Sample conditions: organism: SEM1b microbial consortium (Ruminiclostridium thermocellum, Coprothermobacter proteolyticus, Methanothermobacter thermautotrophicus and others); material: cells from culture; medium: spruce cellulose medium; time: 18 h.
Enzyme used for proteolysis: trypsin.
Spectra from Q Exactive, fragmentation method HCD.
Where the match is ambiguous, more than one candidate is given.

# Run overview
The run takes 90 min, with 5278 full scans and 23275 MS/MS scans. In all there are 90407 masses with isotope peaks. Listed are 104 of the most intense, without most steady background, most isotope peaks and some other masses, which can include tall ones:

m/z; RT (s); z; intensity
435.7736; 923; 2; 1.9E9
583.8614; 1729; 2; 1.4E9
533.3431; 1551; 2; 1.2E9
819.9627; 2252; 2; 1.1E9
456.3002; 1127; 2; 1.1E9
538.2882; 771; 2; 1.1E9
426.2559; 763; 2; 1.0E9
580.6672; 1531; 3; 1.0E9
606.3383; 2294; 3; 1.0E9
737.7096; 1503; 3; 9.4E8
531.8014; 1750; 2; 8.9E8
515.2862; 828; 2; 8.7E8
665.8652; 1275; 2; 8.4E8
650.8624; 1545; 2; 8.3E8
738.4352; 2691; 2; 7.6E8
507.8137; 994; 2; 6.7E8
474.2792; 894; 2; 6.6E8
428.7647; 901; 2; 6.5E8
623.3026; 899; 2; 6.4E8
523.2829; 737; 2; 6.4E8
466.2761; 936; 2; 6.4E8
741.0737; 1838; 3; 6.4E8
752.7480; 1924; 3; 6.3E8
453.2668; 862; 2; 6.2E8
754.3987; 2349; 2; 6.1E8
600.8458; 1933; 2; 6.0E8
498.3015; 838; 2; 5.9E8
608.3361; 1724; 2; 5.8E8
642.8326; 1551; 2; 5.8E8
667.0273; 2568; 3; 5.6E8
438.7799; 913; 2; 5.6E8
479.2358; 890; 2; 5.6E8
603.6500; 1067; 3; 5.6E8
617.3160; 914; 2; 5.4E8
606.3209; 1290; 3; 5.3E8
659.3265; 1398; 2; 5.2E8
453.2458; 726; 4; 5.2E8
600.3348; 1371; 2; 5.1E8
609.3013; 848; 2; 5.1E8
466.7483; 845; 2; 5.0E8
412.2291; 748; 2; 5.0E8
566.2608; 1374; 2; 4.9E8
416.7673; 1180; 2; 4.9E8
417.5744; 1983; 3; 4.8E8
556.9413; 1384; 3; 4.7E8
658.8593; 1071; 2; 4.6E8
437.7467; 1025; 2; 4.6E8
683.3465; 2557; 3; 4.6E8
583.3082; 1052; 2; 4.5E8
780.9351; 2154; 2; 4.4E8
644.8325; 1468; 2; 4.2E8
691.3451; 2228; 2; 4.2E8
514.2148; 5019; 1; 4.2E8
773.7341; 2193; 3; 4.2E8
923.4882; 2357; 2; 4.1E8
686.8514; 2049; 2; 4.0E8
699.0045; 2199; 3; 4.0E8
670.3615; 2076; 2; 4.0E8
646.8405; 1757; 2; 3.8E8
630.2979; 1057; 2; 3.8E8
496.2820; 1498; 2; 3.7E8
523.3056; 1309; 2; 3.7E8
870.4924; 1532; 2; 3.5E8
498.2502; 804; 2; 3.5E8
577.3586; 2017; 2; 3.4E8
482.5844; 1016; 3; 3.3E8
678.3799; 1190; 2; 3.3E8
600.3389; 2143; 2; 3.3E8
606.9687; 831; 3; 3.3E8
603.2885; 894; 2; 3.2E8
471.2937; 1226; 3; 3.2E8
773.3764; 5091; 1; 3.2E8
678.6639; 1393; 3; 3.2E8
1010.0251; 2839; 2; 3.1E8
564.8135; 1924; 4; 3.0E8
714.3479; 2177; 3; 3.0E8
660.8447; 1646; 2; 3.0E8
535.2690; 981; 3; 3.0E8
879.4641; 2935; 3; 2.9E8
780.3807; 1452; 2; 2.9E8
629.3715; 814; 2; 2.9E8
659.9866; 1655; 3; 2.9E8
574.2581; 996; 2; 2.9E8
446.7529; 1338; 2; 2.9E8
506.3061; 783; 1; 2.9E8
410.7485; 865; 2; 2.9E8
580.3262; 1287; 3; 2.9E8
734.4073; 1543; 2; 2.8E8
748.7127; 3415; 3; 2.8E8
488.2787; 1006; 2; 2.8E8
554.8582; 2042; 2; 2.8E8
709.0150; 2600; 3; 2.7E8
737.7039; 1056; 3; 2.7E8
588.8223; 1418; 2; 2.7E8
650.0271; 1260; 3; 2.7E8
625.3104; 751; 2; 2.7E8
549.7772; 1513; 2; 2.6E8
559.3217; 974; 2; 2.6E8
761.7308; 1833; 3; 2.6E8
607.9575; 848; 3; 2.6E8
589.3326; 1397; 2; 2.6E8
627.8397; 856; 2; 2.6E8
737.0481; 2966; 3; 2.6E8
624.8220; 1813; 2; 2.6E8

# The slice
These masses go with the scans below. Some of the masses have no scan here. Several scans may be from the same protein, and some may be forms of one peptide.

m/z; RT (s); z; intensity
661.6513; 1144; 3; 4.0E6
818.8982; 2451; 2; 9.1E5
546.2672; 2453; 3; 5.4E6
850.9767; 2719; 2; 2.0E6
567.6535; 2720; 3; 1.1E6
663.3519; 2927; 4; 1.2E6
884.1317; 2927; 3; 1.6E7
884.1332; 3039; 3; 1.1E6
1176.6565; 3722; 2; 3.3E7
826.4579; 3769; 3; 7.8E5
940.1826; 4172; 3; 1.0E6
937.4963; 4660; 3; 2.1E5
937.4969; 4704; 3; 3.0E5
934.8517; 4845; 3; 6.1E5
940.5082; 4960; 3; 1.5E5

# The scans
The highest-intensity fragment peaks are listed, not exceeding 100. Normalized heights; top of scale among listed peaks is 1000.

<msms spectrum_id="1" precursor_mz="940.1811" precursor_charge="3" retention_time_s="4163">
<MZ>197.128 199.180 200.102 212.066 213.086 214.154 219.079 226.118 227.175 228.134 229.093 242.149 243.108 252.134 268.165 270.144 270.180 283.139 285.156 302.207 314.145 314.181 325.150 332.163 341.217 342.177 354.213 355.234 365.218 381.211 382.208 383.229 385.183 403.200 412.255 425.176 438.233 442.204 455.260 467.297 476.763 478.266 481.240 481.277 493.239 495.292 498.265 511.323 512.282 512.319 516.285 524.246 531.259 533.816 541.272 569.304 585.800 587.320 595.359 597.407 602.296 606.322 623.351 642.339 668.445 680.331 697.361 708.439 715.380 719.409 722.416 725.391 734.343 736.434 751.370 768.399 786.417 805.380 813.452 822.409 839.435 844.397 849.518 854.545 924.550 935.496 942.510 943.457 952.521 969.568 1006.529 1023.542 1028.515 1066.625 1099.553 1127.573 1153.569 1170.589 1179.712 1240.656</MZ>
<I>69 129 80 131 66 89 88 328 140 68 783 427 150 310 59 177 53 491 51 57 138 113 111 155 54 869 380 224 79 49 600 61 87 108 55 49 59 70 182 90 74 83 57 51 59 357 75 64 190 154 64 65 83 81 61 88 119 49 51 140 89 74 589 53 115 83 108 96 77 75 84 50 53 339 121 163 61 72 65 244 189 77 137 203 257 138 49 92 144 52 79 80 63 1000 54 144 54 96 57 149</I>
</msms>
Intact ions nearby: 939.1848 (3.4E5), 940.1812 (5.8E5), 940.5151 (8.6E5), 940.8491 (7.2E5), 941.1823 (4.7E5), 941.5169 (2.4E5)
Call: NNILNQAAIAM(ox)LAQANQVPQGVLQLLG
ID confidence: 0.90
Source protein: Flagellin (Cthe_2236, A3DHK9, Acetivibrio thermocellus)
Fragment ions: 342.177 b3; 229.093 b2; 382.208 int. VPQG; 623.351 int. PQGVLQ; 283.139 int. PQG; 495.292 int. PQGVL; 924.550 y9; 822.409 b8-17; 355.234 int. LQL; 839.435 b8; 455.260 b4; 768.399 b7; 332.163 int. IAM(ox); 952.521 b9; 935.496 b9-17; 314.145 int. NQA; 212.066 b2-17; 751.370 b7-17; 314.181 a3; 325.150 b3-17; 403.200 int. AIAM(ox); 697.361 b6; 1170.589 b11; 569.304 b5; 385.183 int. NQAA; 680.331 b6-17; 1006.529 b10-17; 442.204 int. QANQ; 438.233 b4-17; 302.207 y3; 412.255 y4-18; 1153.569 b11-17; 341.217 int. NIL; 270.180 int. GVL; 285.156 int. QGV

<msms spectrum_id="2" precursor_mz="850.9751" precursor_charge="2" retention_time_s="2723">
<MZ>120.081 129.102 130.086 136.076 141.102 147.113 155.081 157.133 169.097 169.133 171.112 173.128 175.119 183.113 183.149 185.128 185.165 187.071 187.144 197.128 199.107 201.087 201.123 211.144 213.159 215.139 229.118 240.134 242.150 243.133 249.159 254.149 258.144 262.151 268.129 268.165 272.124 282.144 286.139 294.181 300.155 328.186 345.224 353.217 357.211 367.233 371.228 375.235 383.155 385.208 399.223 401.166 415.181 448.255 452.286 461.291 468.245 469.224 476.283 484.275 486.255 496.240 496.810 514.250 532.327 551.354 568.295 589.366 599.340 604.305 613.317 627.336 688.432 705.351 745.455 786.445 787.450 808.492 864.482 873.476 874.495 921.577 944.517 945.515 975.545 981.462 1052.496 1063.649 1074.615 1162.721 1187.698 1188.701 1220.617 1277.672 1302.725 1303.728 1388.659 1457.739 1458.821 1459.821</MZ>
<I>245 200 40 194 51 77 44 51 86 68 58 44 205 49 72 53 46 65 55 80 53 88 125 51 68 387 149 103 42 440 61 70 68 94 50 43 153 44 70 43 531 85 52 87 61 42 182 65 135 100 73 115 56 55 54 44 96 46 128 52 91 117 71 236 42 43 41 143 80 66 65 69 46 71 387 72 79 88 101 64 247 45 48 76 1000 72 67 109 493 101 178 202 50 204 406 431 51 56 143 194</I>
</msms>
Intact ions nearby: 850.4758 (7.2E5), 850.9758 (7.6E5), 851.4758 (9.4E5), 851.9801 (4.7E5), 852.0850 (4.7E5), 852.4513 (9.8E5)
Call: IEGVDLVTEGVLTISR
ID confidence: 0.99
Source protein: Stage II sporulation protein E (Cthe_0427, A3DCI6, Acetivibrio thermocellus)
Fragment ions: 975.545 y9; 300.155 b3; 1074.615 y10; 243.133 b2; 1303.728 y12+i; 1302.725 y12; 215.139 a2; 745.455 y7; 874.495 y8; 514.250 b5; 175.119 y1; 1188.701 y11+i; 1459.821 y14+i; 371.228 a4; 1187.698 y11; 272.124 int. GVD; 229.118 int. DL; 589.366 y5; 1458.821 y14; 476.283 y4; 201.123 int. VT; 496.240 b5-18; 401.166 int. EGVD; 385.208 int. GVDL; 262.151 y2; 486.255 a5; 328.186 int. VDL; 599.340 a6; 399.223 b4; 286.139 int. EGV; 627.336 b6; 213.159 int. LV; 375.235 y3; 187.071 int. EG; 268.129 int. EGV-18; 183.113 int. VT-18; 185.165 int. LV-28; 688.432 y6; 282.144 b3-18; 173.128 int. VT-28

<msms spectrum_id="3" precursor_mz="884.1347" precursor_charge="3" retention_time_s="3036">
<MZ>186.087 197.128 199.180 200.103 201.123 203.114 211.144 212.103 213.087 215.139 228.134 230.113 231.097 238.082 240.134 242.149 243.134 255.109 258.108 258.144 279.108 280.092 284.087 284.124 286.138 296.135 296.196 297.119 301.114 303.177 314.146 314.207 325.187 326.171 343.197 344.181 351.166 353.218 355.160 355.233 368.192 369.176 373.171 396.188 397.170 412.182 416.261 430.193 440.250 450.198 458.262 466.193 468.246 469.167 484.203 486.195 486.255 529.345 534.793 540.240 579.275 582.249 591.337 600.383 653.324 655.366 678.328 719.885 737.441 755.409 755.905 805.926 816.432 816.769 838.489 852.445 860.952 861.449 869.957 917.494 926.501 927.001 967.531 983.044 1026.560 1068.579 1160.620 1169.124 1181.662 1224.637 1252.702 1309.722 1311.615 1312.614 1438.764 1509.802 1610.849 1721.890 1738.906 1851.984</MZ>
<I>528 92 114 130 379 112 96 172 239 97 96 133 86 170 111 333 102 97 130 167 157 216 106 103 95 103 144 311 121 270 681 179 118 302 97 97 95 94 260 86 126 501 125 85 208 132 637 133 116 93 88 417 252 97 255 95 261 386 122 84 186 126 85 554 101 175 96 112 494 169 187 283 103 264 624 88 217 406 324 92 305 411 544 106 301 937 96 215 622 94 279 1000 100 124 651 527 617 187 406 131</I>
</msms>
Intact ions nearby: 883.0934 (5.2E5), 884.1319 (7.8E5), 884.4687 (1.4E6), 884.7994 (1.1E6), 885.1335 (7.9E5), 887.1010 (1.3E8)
Call: NAQDGISLIQTAEGALTETHAILQR
ID confidence: 0.99
Source protein: Flagellin (Cthe_2236, A3DHK9, Acetivibrio thermocellus)
Fragment ions: 1309.722 y12; 1068.579 y9; 314.146 b3; 1438.764 y13; 416.261 y3; 838.489 y7; 1181.662 y10; 1610.849 y15; 600.383 y5; 967.531 y8; 186.087 b2; 1509.802 y14; 737.441 y6; 927.001 y17^2+i; 861.449 y16-17^2; 1738.906 y16; 529.345 y4; 201.123 int. IS; 242.149 int. IQ; 869.957 y16^2; 297.119 b3-17; 926.501 y17^2; 326.171 int. LTE-18; 1026.560 y19^2; 805.926 y15^2; 1252.702 y11; 303.177 y2; 213.087 int. TE-18; 860.952 y16-18^2; 1169.124 y22^2; 755.905 y14^2+i; 1721.890 y16-17; 314.207 int. ISL; 655.366 y12^2; 212.103 int. QT-18; 755.409 y14^2; 258.144 int. GIS; 296.196 int. ISL-18; 230.113 int. QT; 430.193 int. QTAE; 1851.984 y17; 258.108 int. AEG; 200.103 int. AQ; 582.249 b6-17; 373.171 int. DGIS; 534.793 y9^2; 301.114 int. QDG; 325.187 int. IQT-18; 719.885 y13^2; 240.134 int. GIS-18; 983.044 y18^2; 296.135 b3-18; 469.167 b5-17; 343.197 int. IQT; 215.139 int. LT; 344.181 int. LTE; 1160.620 y22-17^2; 286.138 int. DGI; 486.195 b5; 1224.637 y23-17^2; 917.494 y17-18^2; 197.128 int. LT-18; 231.097 int. TE; 355.233 int. LIQ; 591.337 y10^2

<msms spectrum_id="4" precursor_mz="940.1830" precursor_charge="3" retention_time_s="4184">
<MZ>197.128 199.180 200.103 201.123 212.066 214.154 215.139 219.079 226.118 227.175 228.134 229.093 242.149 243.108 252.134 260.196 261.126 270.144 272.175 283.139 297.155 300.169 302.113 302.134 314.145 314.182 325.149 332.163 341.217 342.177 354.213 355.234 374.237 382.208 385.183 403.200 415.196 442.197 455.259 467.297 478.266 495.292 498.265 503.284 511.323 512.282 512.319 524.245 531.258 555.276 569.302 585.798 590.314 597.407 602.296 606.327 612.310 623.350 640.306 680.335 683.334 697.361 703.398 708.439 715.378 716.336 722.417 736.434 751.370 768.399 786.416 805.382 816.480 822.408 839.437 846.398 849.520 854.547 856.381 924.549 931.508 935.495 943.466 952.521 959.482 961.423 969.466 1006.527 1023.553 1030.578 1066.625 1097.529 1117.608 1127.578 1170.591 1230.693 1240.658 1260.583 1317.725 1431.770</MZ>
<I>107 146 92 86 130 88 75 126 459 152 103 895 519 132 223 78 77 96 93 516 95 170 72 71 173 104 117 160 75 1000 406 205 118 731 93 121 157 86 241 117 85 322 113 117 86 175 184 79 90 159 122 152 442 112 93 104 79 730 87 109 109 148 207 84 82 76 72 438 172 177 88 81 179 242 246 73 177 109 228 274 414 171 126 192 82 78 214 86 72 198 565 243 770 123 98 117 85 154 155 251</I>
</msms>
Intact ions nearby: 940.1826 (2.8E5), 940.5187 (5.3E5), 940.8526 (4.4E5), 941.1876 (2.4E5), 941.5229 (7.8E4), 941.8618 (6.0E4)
The same precursor as scan 1 and at about the same time. The peaks in common include scan 1's b4, b5, b6, b7, b8, b9, b11 and y9.
Call: NNILNQAAIAM(ox)LAQANQVPQGVLQLLG
ID confidence: 0.90
Source protein: Flagellin (Cthe_2236, A3DHK9, Acetivibrio thermocellus)
Fragment ions: 342.177 b3; 229.093 b2; 382.208 int. VPQG; 623.350 int. PQGVLQ; 283.139 int. PQG; 495.292 int. PQGVL; 924.549 y9; 839.437 b8; 822.408 b8-17; 455.259 b4; 355.234 int. LQL; 952.521 b9; 768.399 b7; 314.145 int. NQA; 751.370 b7-17; 935.495 b9-17; 332.163 int. IAM(ox); 697.361 b6; 212.066 b2-17; 569.302 b5; 403.200 int. AIAM(ox); 325.149 b3-17; 680.335 b6-17; 314.182 a3; 1170.591 b11; 385.183 int. NQAA; 1006.527 b10-17; 341.217 int. NIL; 1023.553 b10

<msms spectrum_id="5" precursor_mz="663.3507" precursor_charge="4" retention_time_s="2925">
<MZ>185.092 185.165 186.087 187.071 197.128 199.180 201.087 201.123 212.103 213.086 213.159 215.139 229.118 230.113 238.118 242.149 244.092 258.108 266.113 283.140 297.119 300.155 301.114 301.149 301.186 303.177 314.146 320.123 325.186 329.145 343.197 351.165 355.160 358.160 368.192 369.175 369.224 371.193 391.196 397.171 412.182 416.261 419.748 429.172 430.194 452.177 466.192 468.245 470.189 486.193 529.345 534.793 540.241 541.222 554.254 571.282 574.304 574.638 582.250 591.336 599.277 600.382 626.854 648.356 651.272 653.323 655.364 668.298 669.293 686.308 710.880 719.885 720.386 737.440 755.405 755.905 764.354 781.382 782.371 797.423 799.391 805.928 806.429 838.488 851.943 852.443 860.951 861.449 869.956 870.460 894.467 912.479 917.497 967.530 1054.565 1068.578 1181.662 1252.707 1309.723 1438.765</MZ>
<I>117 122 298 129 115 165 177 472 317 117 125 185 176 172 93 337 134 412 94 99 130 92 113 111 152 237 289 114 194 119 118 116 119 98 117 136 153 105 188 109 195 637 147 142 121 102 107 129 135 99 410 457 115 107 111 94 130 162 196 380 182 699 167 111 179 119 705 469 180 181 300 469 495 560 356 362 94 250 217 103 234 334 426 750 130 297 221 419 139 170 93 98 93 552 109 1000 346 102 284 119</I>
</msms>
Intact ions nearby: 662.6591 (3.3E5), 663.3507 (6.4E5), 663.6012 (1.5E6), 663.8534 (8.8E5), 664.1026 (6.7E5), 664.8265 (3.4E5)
Same neutral mass as scan 3, in a different charge state, but 2 min earlier. Shared peaks include scan 3's y11, y12, y12^2, y13, y13^2, y14^2, y15^2 and y16^2.
Call: NAQDGISLIQTAEGALTETHAILQR
ID confidence: 0.99
Source protein: Flagellin (Cthe_2236, A3DHK9, Acetivibrio thermocellus)
Fragment ions: 1068.578 y9; 838.488 y7; 655.364 y12^2; 600.382 y5; 416.261 y3; 737.440 y6; 967.530 y8; 720.386 y13^2+i; 201.123 int. IS; 668.298 b7-18; 719.885 y13^2; 534.793 y9^2; 806.429 y15^2+i; 861.449 y16-17^2; 258.108 int. AEG; 529.345 y4; 591.336 y10^2; 755.905 y14^2+i; 755.405 y14^2; 1181.662 y10; 242.149 int. IQ; 805.928 y15^2; 212.103 int. QT-18; 710.880 y13-18^2; 186.087 b2; 314.146 b3; 1309.723 y12; 781.382 b8-18; 303.177 y2; 799.391 b8; 860.951 y16-18^2; 782.371 b8-17; 582.250 b6-17; 325.186 int. IQT-18; 215.139 int. LT; 599.277 b6; 686.308 b7; 201.087 int. AE; 230.113 int. QT; 870.460 y16^2+i; 626.854 y11^2; 369.224 y6^2; 419.748 y7^2; 429.172 b4; 869.956 y16^2; 244.092 int. QD; 297.119 b3-17; 187.071 int. EG; 430.194 int. QTAE; 1438.765 y13; 329.145 int. AEGA; 343.197 int. IQT; 197.128 int. LT-18; 301.114 int. QDG; 301.149 int. QTA; 371.193 int. EGAL; 1252.707 y11; 283.140 int. QTA-18; 486.193 b5; 912.479 b9; 571.282 a6; 917.497 y17-18^2; 894.467 b9-18

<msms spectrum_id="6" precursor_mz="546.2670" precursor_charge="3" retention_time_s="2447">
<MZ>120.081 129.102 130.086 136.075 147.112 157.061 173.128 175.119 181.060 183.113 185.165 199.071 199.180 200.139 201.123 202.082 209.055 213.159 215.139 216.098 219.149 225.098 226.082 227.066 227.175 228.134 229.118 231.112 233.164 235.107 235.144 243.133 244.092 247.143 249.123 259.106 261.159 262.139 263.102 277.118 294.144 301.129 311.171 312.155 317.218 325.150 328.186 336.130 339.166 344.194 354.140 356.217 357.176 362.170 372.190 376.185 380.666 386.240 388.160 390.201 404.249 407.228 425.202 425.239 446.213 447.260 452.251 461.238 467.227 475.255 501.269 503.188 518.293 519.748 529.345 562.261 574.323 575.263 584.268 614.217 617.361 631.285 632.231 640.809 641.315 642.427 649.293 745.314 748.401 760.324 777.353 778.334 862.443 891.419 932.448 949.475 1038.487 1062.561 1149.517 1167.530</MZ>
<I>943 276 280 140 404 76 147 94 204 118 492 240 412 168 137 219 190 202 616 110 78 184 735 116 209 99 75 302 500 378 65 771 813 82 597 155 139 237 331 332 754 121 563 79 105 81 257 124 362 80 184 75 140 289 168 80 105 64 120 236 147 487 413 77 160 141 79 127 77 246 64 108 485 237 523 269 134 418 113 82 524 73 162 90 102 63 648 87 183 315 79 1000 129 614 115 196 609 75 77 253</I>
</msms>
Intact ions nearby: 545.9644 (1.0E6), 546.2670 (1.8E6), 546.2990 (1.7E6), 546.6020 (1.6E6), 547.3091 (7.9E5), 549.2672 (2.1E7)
Call: ENIIEFIESHYDK
ID confidence: 0.99
Source protein: Stage II sporulation protein E (Cthe_0427, A3DCI6, Acetivibrio thermocellus)
Fragment ions: 778.334 y6; 120.081 immonium F; 244.092 b2; 226.082 b2-18; 649.293 y5; 891.419 y7; 1038.487 y8; 575.263 y9-18^2; 425.202 y3; 147.112 y1; 339.166 b3-18; 760.324 y6-18; 130.086 y1-17; 129.102 y1-18; 562.261 y4; 1167.530 y9; 519.748 y8^2; 262.139 y2; 390.201 int. IEF; 354.140 int. ESH; 372.190 int. IEF-18; 446.213 y7^2; 357.176 b3; 136.075 immonium Y; 336.130 int. ESH-18; 388.160 int. SHY; 227.066 b2-17; 584.268 y9^2; 216.098 a2; 503.188 int. SHYD; 380.666 y6-18^2; 641.315 y10^2+i; 640.809 y10^2; 325.150 y5^2; 452.251 b4-18; 467.227 int. IESH; 1149.517 y9-18; 356.217 int. IIE; 631.285 y5-18

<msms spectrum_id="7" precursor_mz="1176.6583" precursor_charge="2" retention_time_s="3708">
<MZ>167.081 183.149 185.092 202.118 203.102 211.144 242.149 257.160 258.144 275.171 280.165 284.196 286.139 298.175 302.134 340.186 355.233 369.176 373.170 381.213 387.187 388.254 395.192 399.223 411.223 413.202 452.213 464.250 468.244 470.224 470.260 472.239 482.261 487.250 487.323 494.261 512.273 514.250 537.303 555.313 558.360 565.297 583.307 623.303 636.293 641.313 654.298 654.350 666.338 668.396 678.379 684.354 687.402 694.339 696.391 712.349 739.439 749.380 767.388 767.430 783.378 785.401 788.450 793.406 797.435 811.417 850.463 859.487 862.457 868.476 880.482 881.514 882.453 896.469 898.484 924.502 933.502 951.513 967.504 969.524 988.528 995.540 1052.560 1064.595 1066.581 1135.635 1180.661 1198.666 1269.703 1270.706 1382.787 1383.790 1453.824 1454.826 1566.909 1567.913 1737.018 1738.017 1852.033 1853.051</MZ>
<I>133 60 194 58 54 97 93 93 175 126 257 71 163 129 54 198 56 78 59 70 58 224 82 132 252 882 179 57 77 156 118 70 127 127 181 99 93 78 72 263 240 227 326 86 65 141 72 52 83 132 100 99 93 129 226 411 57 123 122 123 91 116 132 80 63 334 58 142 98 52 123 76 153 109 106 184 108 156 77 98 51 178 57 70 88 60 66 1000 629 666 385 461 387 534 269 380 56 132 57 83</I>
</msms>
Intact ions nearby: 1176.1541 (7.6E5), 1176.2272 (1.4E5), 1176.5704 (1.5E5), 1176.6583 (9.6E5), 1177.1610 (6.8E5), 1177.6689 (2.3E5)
Call: no peptide assigned

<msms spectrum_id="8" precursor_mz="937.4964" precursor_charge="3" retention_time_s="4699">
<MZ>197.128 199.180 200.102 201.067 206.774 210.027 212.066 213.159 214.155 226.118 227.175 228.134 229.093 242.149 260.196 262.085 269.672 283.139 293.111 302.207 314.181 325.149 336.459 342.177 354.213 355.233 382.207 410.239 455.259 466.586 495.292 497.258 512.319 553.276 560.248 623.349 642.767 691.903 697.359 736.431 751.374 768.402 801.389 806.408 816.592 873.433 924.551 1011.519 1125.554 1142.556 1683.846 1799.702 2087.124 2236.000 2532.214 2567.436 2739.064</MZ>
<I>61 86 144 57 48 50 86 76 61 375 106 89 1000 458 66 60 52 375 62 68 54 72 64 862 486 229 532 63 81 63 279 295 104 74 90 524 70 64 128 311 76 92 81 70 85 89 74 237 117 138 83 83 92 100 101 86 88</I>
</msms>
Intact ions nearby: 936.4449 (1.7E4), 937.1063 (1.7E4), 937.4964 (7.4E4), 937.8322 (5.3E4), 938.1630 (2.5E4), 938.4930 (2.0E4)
Call: NNILNQAATAMLAQANM(ox)VPQGVLQLLG with an M+1 precursor
ID confidence: 0.85
Source protein: a variant or close relative of Flagellin (Cthe_2236, A3DHK9, Acetivibrio thermocellus)
Fragment ions: 229.093 b2; 342.177 b3; 382.207 int. VPQG; 623.349 int. PQGVLQ; 283.139 int. PQG; 495.292 int. PQGVL; 1011.519 b10; 355.233 int. LQL; 1142.556 b11; 697.359 b6; 768.402 b7; 212.066 b2-17; 455.259 b4; 751.374 b7-17; 924.551 y9; 325.149 b3-17; 302.207 y3; 314.181 a3

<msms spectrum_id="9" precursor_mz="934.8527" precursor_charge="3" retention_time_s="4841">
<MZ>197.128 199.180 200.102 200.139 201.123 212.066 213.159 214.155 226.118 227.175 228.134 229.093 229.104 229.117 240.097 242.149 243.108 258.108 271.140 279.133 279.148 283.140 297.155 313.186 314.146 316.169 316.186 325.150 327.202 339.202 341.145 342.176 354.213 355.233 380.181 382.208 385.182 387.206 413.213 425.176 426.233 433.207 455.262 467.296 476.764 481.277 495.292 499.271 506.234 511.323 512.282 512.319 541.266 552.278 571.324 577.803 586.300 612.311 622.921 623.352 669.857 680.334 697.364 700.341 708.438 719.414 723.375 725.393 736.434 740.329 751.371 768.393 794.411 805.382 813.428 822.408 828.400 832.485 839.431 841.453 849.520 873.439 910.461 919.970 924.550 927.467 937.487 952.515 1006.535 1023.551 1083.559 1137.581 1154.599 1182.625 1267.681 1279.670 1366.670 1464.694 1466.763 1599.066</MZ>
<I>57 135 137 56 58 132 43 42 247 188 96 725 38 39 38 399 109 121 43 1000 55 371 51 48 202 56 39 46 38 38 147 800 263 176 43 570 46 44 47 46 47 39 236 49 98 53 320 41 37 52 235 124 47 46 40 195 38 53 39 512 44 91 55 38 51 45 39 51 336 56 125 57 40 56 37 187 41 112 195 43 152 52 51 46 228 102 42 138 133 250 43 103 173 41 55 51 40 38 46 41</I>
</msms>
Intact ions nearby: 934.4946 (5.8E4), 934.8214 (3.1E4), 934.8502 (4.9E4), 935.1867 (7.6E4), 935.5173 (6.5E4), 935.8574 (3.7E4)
Against scan 1, the neutral mass is about 15.99 Da lighter. Recurring here: scan 1's b2, b3, b4, b6, b7, b8, b9 and y9. Shifted by that mass: that scan's b11 to 1154.599.
Call: NNILNQAAIAMLAQANQVPQGVLQLLG
ID confidence: 0.90
Source protein: Flagellin (Cthe_2236, A3DHK9, Acetivibrio thermocellus)
Fragment ions: 342.176 b3; 229.093 b2; 382.208 int. VPQG; 623.352 int. PQGVLQ; 283.140 int. PQG; 495.292 int. PQGVL; 1023.551 b10; 455.262 b4; 924.550 y9; 314.146 int. NQA; 839.431 b8; 822.408 b8-17; 355.233 int. LQL; 1154.599 b11; 952.515 b9; 1006.535 b10-17; 212.066 b2-17; 751.371 b7-17; 1137.581 b11-17; 680.334 b6-17; 768.393 b7; 316.169 int. IAM; 1267.681 b12; 697.364 b6; 313.186 int. LAQ; 413.213 int. ANQV; 1466.763 b14; 325.150 b3-17; 552.278 b5-17; 385.182 int. NQAA; 387.206 int. AIAM; 271.140 int. QAA; 327.202 int. AAIA

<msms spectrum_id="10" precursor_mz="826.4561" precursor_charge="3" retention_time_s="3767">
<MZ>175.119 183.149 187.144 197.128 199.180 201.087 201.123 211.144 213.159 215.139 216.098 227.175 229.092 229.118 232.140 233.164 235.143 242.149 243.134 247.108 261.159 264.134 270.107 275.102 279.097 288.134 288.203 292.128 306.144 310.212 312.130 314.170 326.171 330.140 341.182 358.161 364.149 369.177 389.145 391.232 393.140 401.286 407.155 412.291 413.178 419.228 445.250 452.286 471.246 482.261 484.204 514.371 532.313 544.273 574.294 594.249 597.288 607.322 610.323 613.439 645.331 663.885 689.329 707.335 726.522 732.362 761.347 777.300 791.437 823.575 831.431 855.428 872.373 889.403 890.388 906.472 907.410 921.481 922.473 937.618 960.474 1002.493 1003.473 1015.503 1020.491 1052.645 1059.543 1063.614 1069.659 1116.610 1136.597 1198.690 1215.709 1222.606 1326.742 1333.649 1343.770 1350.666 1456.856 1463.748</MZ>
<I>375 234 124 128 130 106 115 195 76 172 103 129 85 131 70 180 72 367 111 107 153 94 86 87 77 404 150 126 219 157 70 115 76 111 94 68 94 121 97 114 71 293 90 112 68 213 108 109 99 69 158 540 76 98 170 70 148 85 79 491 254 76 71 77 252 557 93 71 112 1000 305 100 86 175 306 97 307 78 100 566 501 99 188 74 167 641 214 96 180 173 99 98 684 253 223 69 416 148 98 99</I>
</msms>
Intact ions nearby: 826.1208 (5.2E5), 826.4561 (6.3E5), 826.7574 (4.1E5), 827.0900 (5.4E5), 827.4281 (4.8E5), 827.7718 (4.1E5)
Call: ITNNTYAEIIQYDNPLVILLR with an M+1 precursor
ID confidence: 0.99
Source protein: Stage II sporulation protein E (Cthe_0427, A3DCI6, Acetivibrio thermocellus)
Fragment ions: 823.575 y7; 1215.709 y10; 1052.645 y9; 937.618 y8; 514.371 y4; 613.439 y5; 1343.770 y11; 175.119 y1; 242.149 int. IQ; 907.410 b8; 890.388 b8-17; 401.286 y3; 726.522 y6; 183.149 int. PL-28; 1326.742 y11-17; 211.144 int. PL; 1003.473 b9-17; 889.403 b8-18; 215.139 b2; 1020.491 b9; 310.212 int. PLV; 288.203 y2; 199.180 int. II-28; 227.175 int. II; 197.128 b2-18; 292.128 int. QY; 187.144 a2; 314.170 int. AEI; 412.291 y7^2; 243.134 int. EI; 330.140 int. TNN; 201.087 int. AE; 216.098 int. TN; 1002.493 b9-18; 1198.690 y10-17; 1456.856 y12; 544.273 b5; 364.149 int. YAE; 264.134 int. QY-28; 761.347 b7-17; 407.155 int. QYD; 229.092 int. NN; 279.097 int. YD; 707.335 b6; 213.159 int. LV; 689.329 b6-18; 393.140 int. YDN; 312.130 int. TNN-18

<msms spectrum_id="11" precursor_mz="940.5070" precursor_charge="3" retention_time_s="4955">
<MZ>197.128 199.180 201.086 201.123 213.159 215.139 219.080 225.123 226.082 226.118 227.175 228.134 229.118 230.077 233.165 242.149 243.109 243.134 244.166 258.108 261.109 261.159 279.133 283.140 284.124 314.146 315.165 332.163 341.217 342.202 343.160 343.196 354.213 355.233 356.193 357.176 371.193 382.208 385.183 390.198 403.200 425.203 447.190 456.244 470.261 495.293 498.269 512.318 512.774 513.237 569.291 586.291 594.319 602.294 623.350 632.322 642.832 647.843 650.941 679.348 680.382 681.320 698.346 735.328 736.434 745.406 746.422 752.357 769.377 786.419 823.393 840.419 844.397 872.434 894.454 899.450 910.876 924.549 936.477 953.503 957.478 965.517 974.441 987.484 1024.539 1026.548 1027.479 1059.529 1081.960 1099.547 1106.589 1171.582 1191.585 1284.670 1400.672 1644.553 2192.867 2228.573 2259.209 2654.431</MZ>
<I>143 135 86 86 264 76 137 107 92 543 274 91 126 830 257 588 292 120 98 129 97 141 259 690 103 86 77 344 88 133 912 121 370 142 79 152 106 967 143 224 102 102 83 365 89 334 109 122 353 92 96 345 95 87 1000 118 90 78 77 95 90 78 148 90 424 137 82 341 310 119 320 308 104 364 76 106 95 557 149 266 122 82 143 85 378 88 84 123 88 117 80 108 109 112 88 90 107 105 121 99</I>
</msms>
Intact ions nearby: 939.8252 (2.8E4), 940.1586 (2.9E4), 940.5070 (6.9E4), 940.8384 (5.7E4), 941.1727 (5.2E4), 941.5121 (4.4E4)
Compared with scan 4, this peptide measures about 0.97 Da heavier. Recurring here: scan 4's y9. Moved by the same mass: that scan's b6 to 698.346, b7 to 769.377, b8 to 840.419, b9 to 953.503, b10 to 1024.539.
Call: NN(deam)ILNQAAIAM(ox)LAQANQVPQGVLQLLG
ID confidence: 0.70
Runners-up: N(deam)NILNQAAIAM(ox)LAQANQVPQGVLQLLG, probability 0.20
These differ only in where the modification sits.
Source protein: Flagellin (Cthe_2236, A3DHK9, Acetivibrio thermocellus)
Fragment ions (top candidate): 623.350 int. PQGVLQ; 382.208 int. VPQG; 343.160 b3; 230.077 b2; 283.140 int. PQG; 924.549 y9; 1024.539 b10; 456.244 b4; 332.163 int. IAM(ox); 752.357 b7-17; 495.293 int. PQGVL; 823.393 b8-17; 769.377 b7; 840.419 b8; 953.503 b9; 936.477 b9-17; 698.346 b6; 385.183 int. NQAA; 355.233 int. LQL; 342.202 int. N(deam)IL; 1171.582 b11; 403.200 int. AIAM(ox); 341.217 int. ILN; 314.146 int. NQA; 356.193 int. LNQ; 681.320 b6-17; 315.165 a3

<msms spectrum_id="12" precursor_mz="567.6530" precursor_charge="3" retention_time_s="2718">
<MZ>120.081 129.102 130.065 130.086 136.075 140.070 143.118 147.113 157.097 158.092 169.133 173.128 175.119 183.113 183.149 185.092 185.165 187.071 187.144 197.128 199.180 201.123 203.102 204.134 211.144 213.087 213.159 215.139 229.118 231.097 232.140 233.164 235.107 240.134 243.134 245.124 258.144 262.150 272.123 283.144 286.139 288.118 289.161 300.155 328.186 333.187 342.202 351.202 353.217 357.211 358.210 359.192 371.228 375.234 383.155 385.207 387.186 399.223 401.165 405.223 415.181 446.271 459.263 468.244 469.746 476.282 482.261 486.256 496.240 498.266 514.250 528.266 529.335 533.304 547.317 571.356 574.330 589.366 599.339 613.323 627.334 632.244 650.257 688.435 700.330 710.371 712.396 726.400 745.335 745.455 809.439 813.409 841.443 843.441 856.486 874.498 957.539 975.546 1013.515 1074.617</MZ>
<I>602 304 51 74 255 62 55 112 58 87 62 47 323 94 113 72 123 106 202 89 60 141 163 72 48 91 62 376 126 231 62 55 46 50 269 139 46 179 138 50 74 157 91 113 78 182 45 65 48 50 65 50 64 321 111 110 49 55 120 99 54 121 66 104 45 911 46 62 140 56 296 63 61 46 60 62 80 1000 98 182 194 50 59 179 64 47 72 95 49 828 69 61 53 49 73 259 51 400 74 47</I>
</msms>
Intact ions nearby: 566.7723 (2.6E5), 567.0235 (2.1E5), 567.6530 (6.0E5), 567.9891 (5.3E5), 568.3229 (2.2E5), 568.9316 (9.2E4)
The same neutral mass as scan 2, in a different charge state and at about the same time. Shared peaks include that scan's y3, y4, y5, y6, y7, y8, y9 and y10.
Call: IEGVDLVTEGVLTISR
ID confidence: 0.99
Source protein: Stage II sporulation protein E (Cthe_0427, A3DCI6, Acetivibrio thermocellus)
Fragment ions: 589.366 y5; 476.282 y4; 745.455 y7; 975.546 y9; 215.139 a2; 175.119 y1; 375.234 y3; 129.102 int. GV-28; 514.250 b5; 243.134 b2; 874.498 y8; 231.097 int. TE; 627.334 b6; 688.435 y6; 262.150 y2; 203.102 int. TE-28; 288.118 int. TEG; 201.123 int. VT; 496.240 b5-18; 245.124 y2-17; 272.123 int. GVD; 229.118 int. DL; 185.165 int. LV-28; 401.165 int. EGVD; 300.155 b3; 385.207 int. GVDL; 187.071 int. EG; 599.339 a6; 726.400 b7; 183.113 int. VT-18; 213.087 int. TE-18; 158.092 y1-17; 328.186 int. VDL; 1013.515 b10; 286.139 int. EGV; 856.486 y8-18; 809.439 b8-18; 358.210 y3-17; 371.228 a4; 213.159 int. LV; 571.356 y5-18; 486.256 a5; 157.097 int. GV; 399.223 b4; 957.539 y9-18; 387.186 int. VTEG; 173.128 int. VT-28; 1074.617 y10

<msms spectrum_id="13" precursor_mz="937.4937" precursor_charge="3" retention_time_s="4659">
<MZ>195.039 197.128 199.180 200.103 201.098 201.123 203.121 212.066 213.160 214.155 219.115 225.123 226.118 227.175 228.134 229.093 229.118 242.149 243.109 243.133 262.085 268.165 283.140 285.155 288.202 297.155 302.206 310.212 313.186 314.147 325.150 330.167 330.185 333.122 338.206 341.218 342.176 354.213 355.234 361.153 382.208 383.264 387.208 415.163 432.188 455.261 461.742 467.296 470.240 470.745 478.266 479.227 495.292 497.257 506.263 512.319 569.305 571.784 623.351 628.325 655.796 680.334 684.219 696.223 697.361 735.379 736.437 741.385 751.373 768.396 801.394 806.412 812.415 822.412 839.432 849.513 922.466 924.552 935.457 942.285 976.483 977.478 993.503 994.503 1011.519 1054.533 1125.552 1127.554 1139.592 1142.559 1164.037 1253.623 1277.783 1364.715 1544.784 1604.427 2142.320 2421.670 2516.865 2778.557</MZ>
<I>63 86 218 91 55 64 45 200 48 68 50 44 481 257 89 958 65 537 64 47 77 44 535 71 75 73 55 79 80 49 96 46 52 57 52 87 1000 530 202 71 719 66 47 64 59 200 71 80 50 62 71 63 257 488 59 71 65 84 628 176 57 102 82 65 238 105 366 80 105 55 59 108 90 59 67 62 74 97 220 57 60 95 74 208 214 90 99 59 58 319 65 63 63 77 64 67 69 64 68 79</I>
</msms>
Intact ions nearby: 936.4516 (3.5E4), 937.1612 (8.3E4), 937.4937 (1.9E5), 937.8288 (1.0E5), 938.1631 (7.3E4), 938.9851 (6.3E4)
Call: NNILNQAATAMLAQANM(ox)VPQGVLQLLG with an M+1 precursor
ID confidence: 0.70
Runners-up: NNILNQAATAMLAQAN(deam)M(ox)VPQGVLQLLG, probability 0.15
Deamidation and a 13C precursor both add about 1 Da.
Source protein: a variant or close relative of Flagellin (Cthe_2236, A3DHK9, Acetivibrio thermocellus)
Fragment ions (top candidate): 342.176 b3; 229.093 b2; 382.208 int. VPQG; 623.351 int. PQGVLQ; 283.140 int. PQG; 1142.559 b11; 495.292 int. PQGVL; 697.361 b6; 1011.519 b10; 994.503 b10-17; 355.234 int. LQL; 212.066 b2-17; 455.261 b4; 751.373 b7-17; 680.334 b6-17; 924.552 y9; 325.150 b3-17; 341.218 int. NIL; 313.186 int. LAQ; 993.503 b10-18; 922.466 b9-18; 361.153 int. NM(ox)V; 285.155 int. QGV; 839.432 b8; 569.305 b5; 822.412 b8-17; 432.188 int. ANM(ox)V; 333.122 int. ANM(ox); 768.396 b7; 201.098 a2; 302.206 y3; 314.147 int. NQA; 387.208 int. AMLA

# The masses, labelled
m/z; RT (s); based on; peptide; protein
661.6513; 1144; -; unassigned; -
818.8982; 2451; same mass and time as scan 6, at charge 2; ENIIEFIESHYDK; Stage II sporulation protein E (A3DCI6)
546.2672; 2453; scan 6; ENIIEFIESHYDK; Stage II sporulation protein E (A3DCI6)
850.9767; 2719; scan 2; IEGVDLVTEGVLTISR; Stage II sporulation protein E (A3DCI6)
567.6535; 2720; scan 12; IEGVDLVTEGVLTISR; Stage II sporulation protein E (A3DCI6)
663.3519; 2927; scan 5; NAQDGISLIQTAEGALTETHAILQR; Flagellin (A3DHK9)
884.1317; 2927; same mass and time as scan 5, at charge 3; NAQDGISLIQTAEGALTETHAILQR; Flagellin (A3DHK9)
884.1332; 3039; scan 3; NAQDGISLIQTAEGALTETHAILQR; Flagellin (A3DHK9)
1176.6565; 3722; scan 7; unassigned; -
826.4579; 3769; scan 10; ITNNTYAEIIQYDNPLVILLR with an M+1 precursor; Stage II sporulation protein E (A3DCI6)
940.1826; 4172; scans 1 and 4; NNILNQAAIAM(ox)LAQANQVPQGVLQLLG; Flagellin (A3DHK9)
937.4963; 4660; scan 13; NNILNQAATAMLAQANM(ox)VPQGVLQLLG with an M+1 precursor (uncertain); a variant or close relative of Flagellin (A3DHK9)
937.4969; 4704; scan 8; NNILNQAATAMLAQANM(ox)VPQGVLQLLG with an M+1 precursor; a variant or close relative of Flagellin (A3DHK9)
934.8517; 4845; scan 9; NNILNQAAIAMLAQANQVPQGVLQLLG; Flagellin (A3DHK9)
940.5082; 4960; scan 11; NN(deam)ILNQAAIAM(ox)LAQANQVPQGVLQLLG (site uncertain); Flagellin (A3DHK9)

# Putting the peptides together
- Scans 1, 3, 4, 5, 8, 9, 11 and 13: 3 peptides of Flagellin (Cthe_2236, A3DHK9, Acetivibrio thermocellus) or of its close relatives.
- Scans 2, 6, 10 and 12: 3 peptides of Stage II sporulation protein E (Cthe_0427, A3DCI6, Acetivibrio thermocellus). These scans cover residues 98-118, 173-185 and 288-303 of its 389 residues.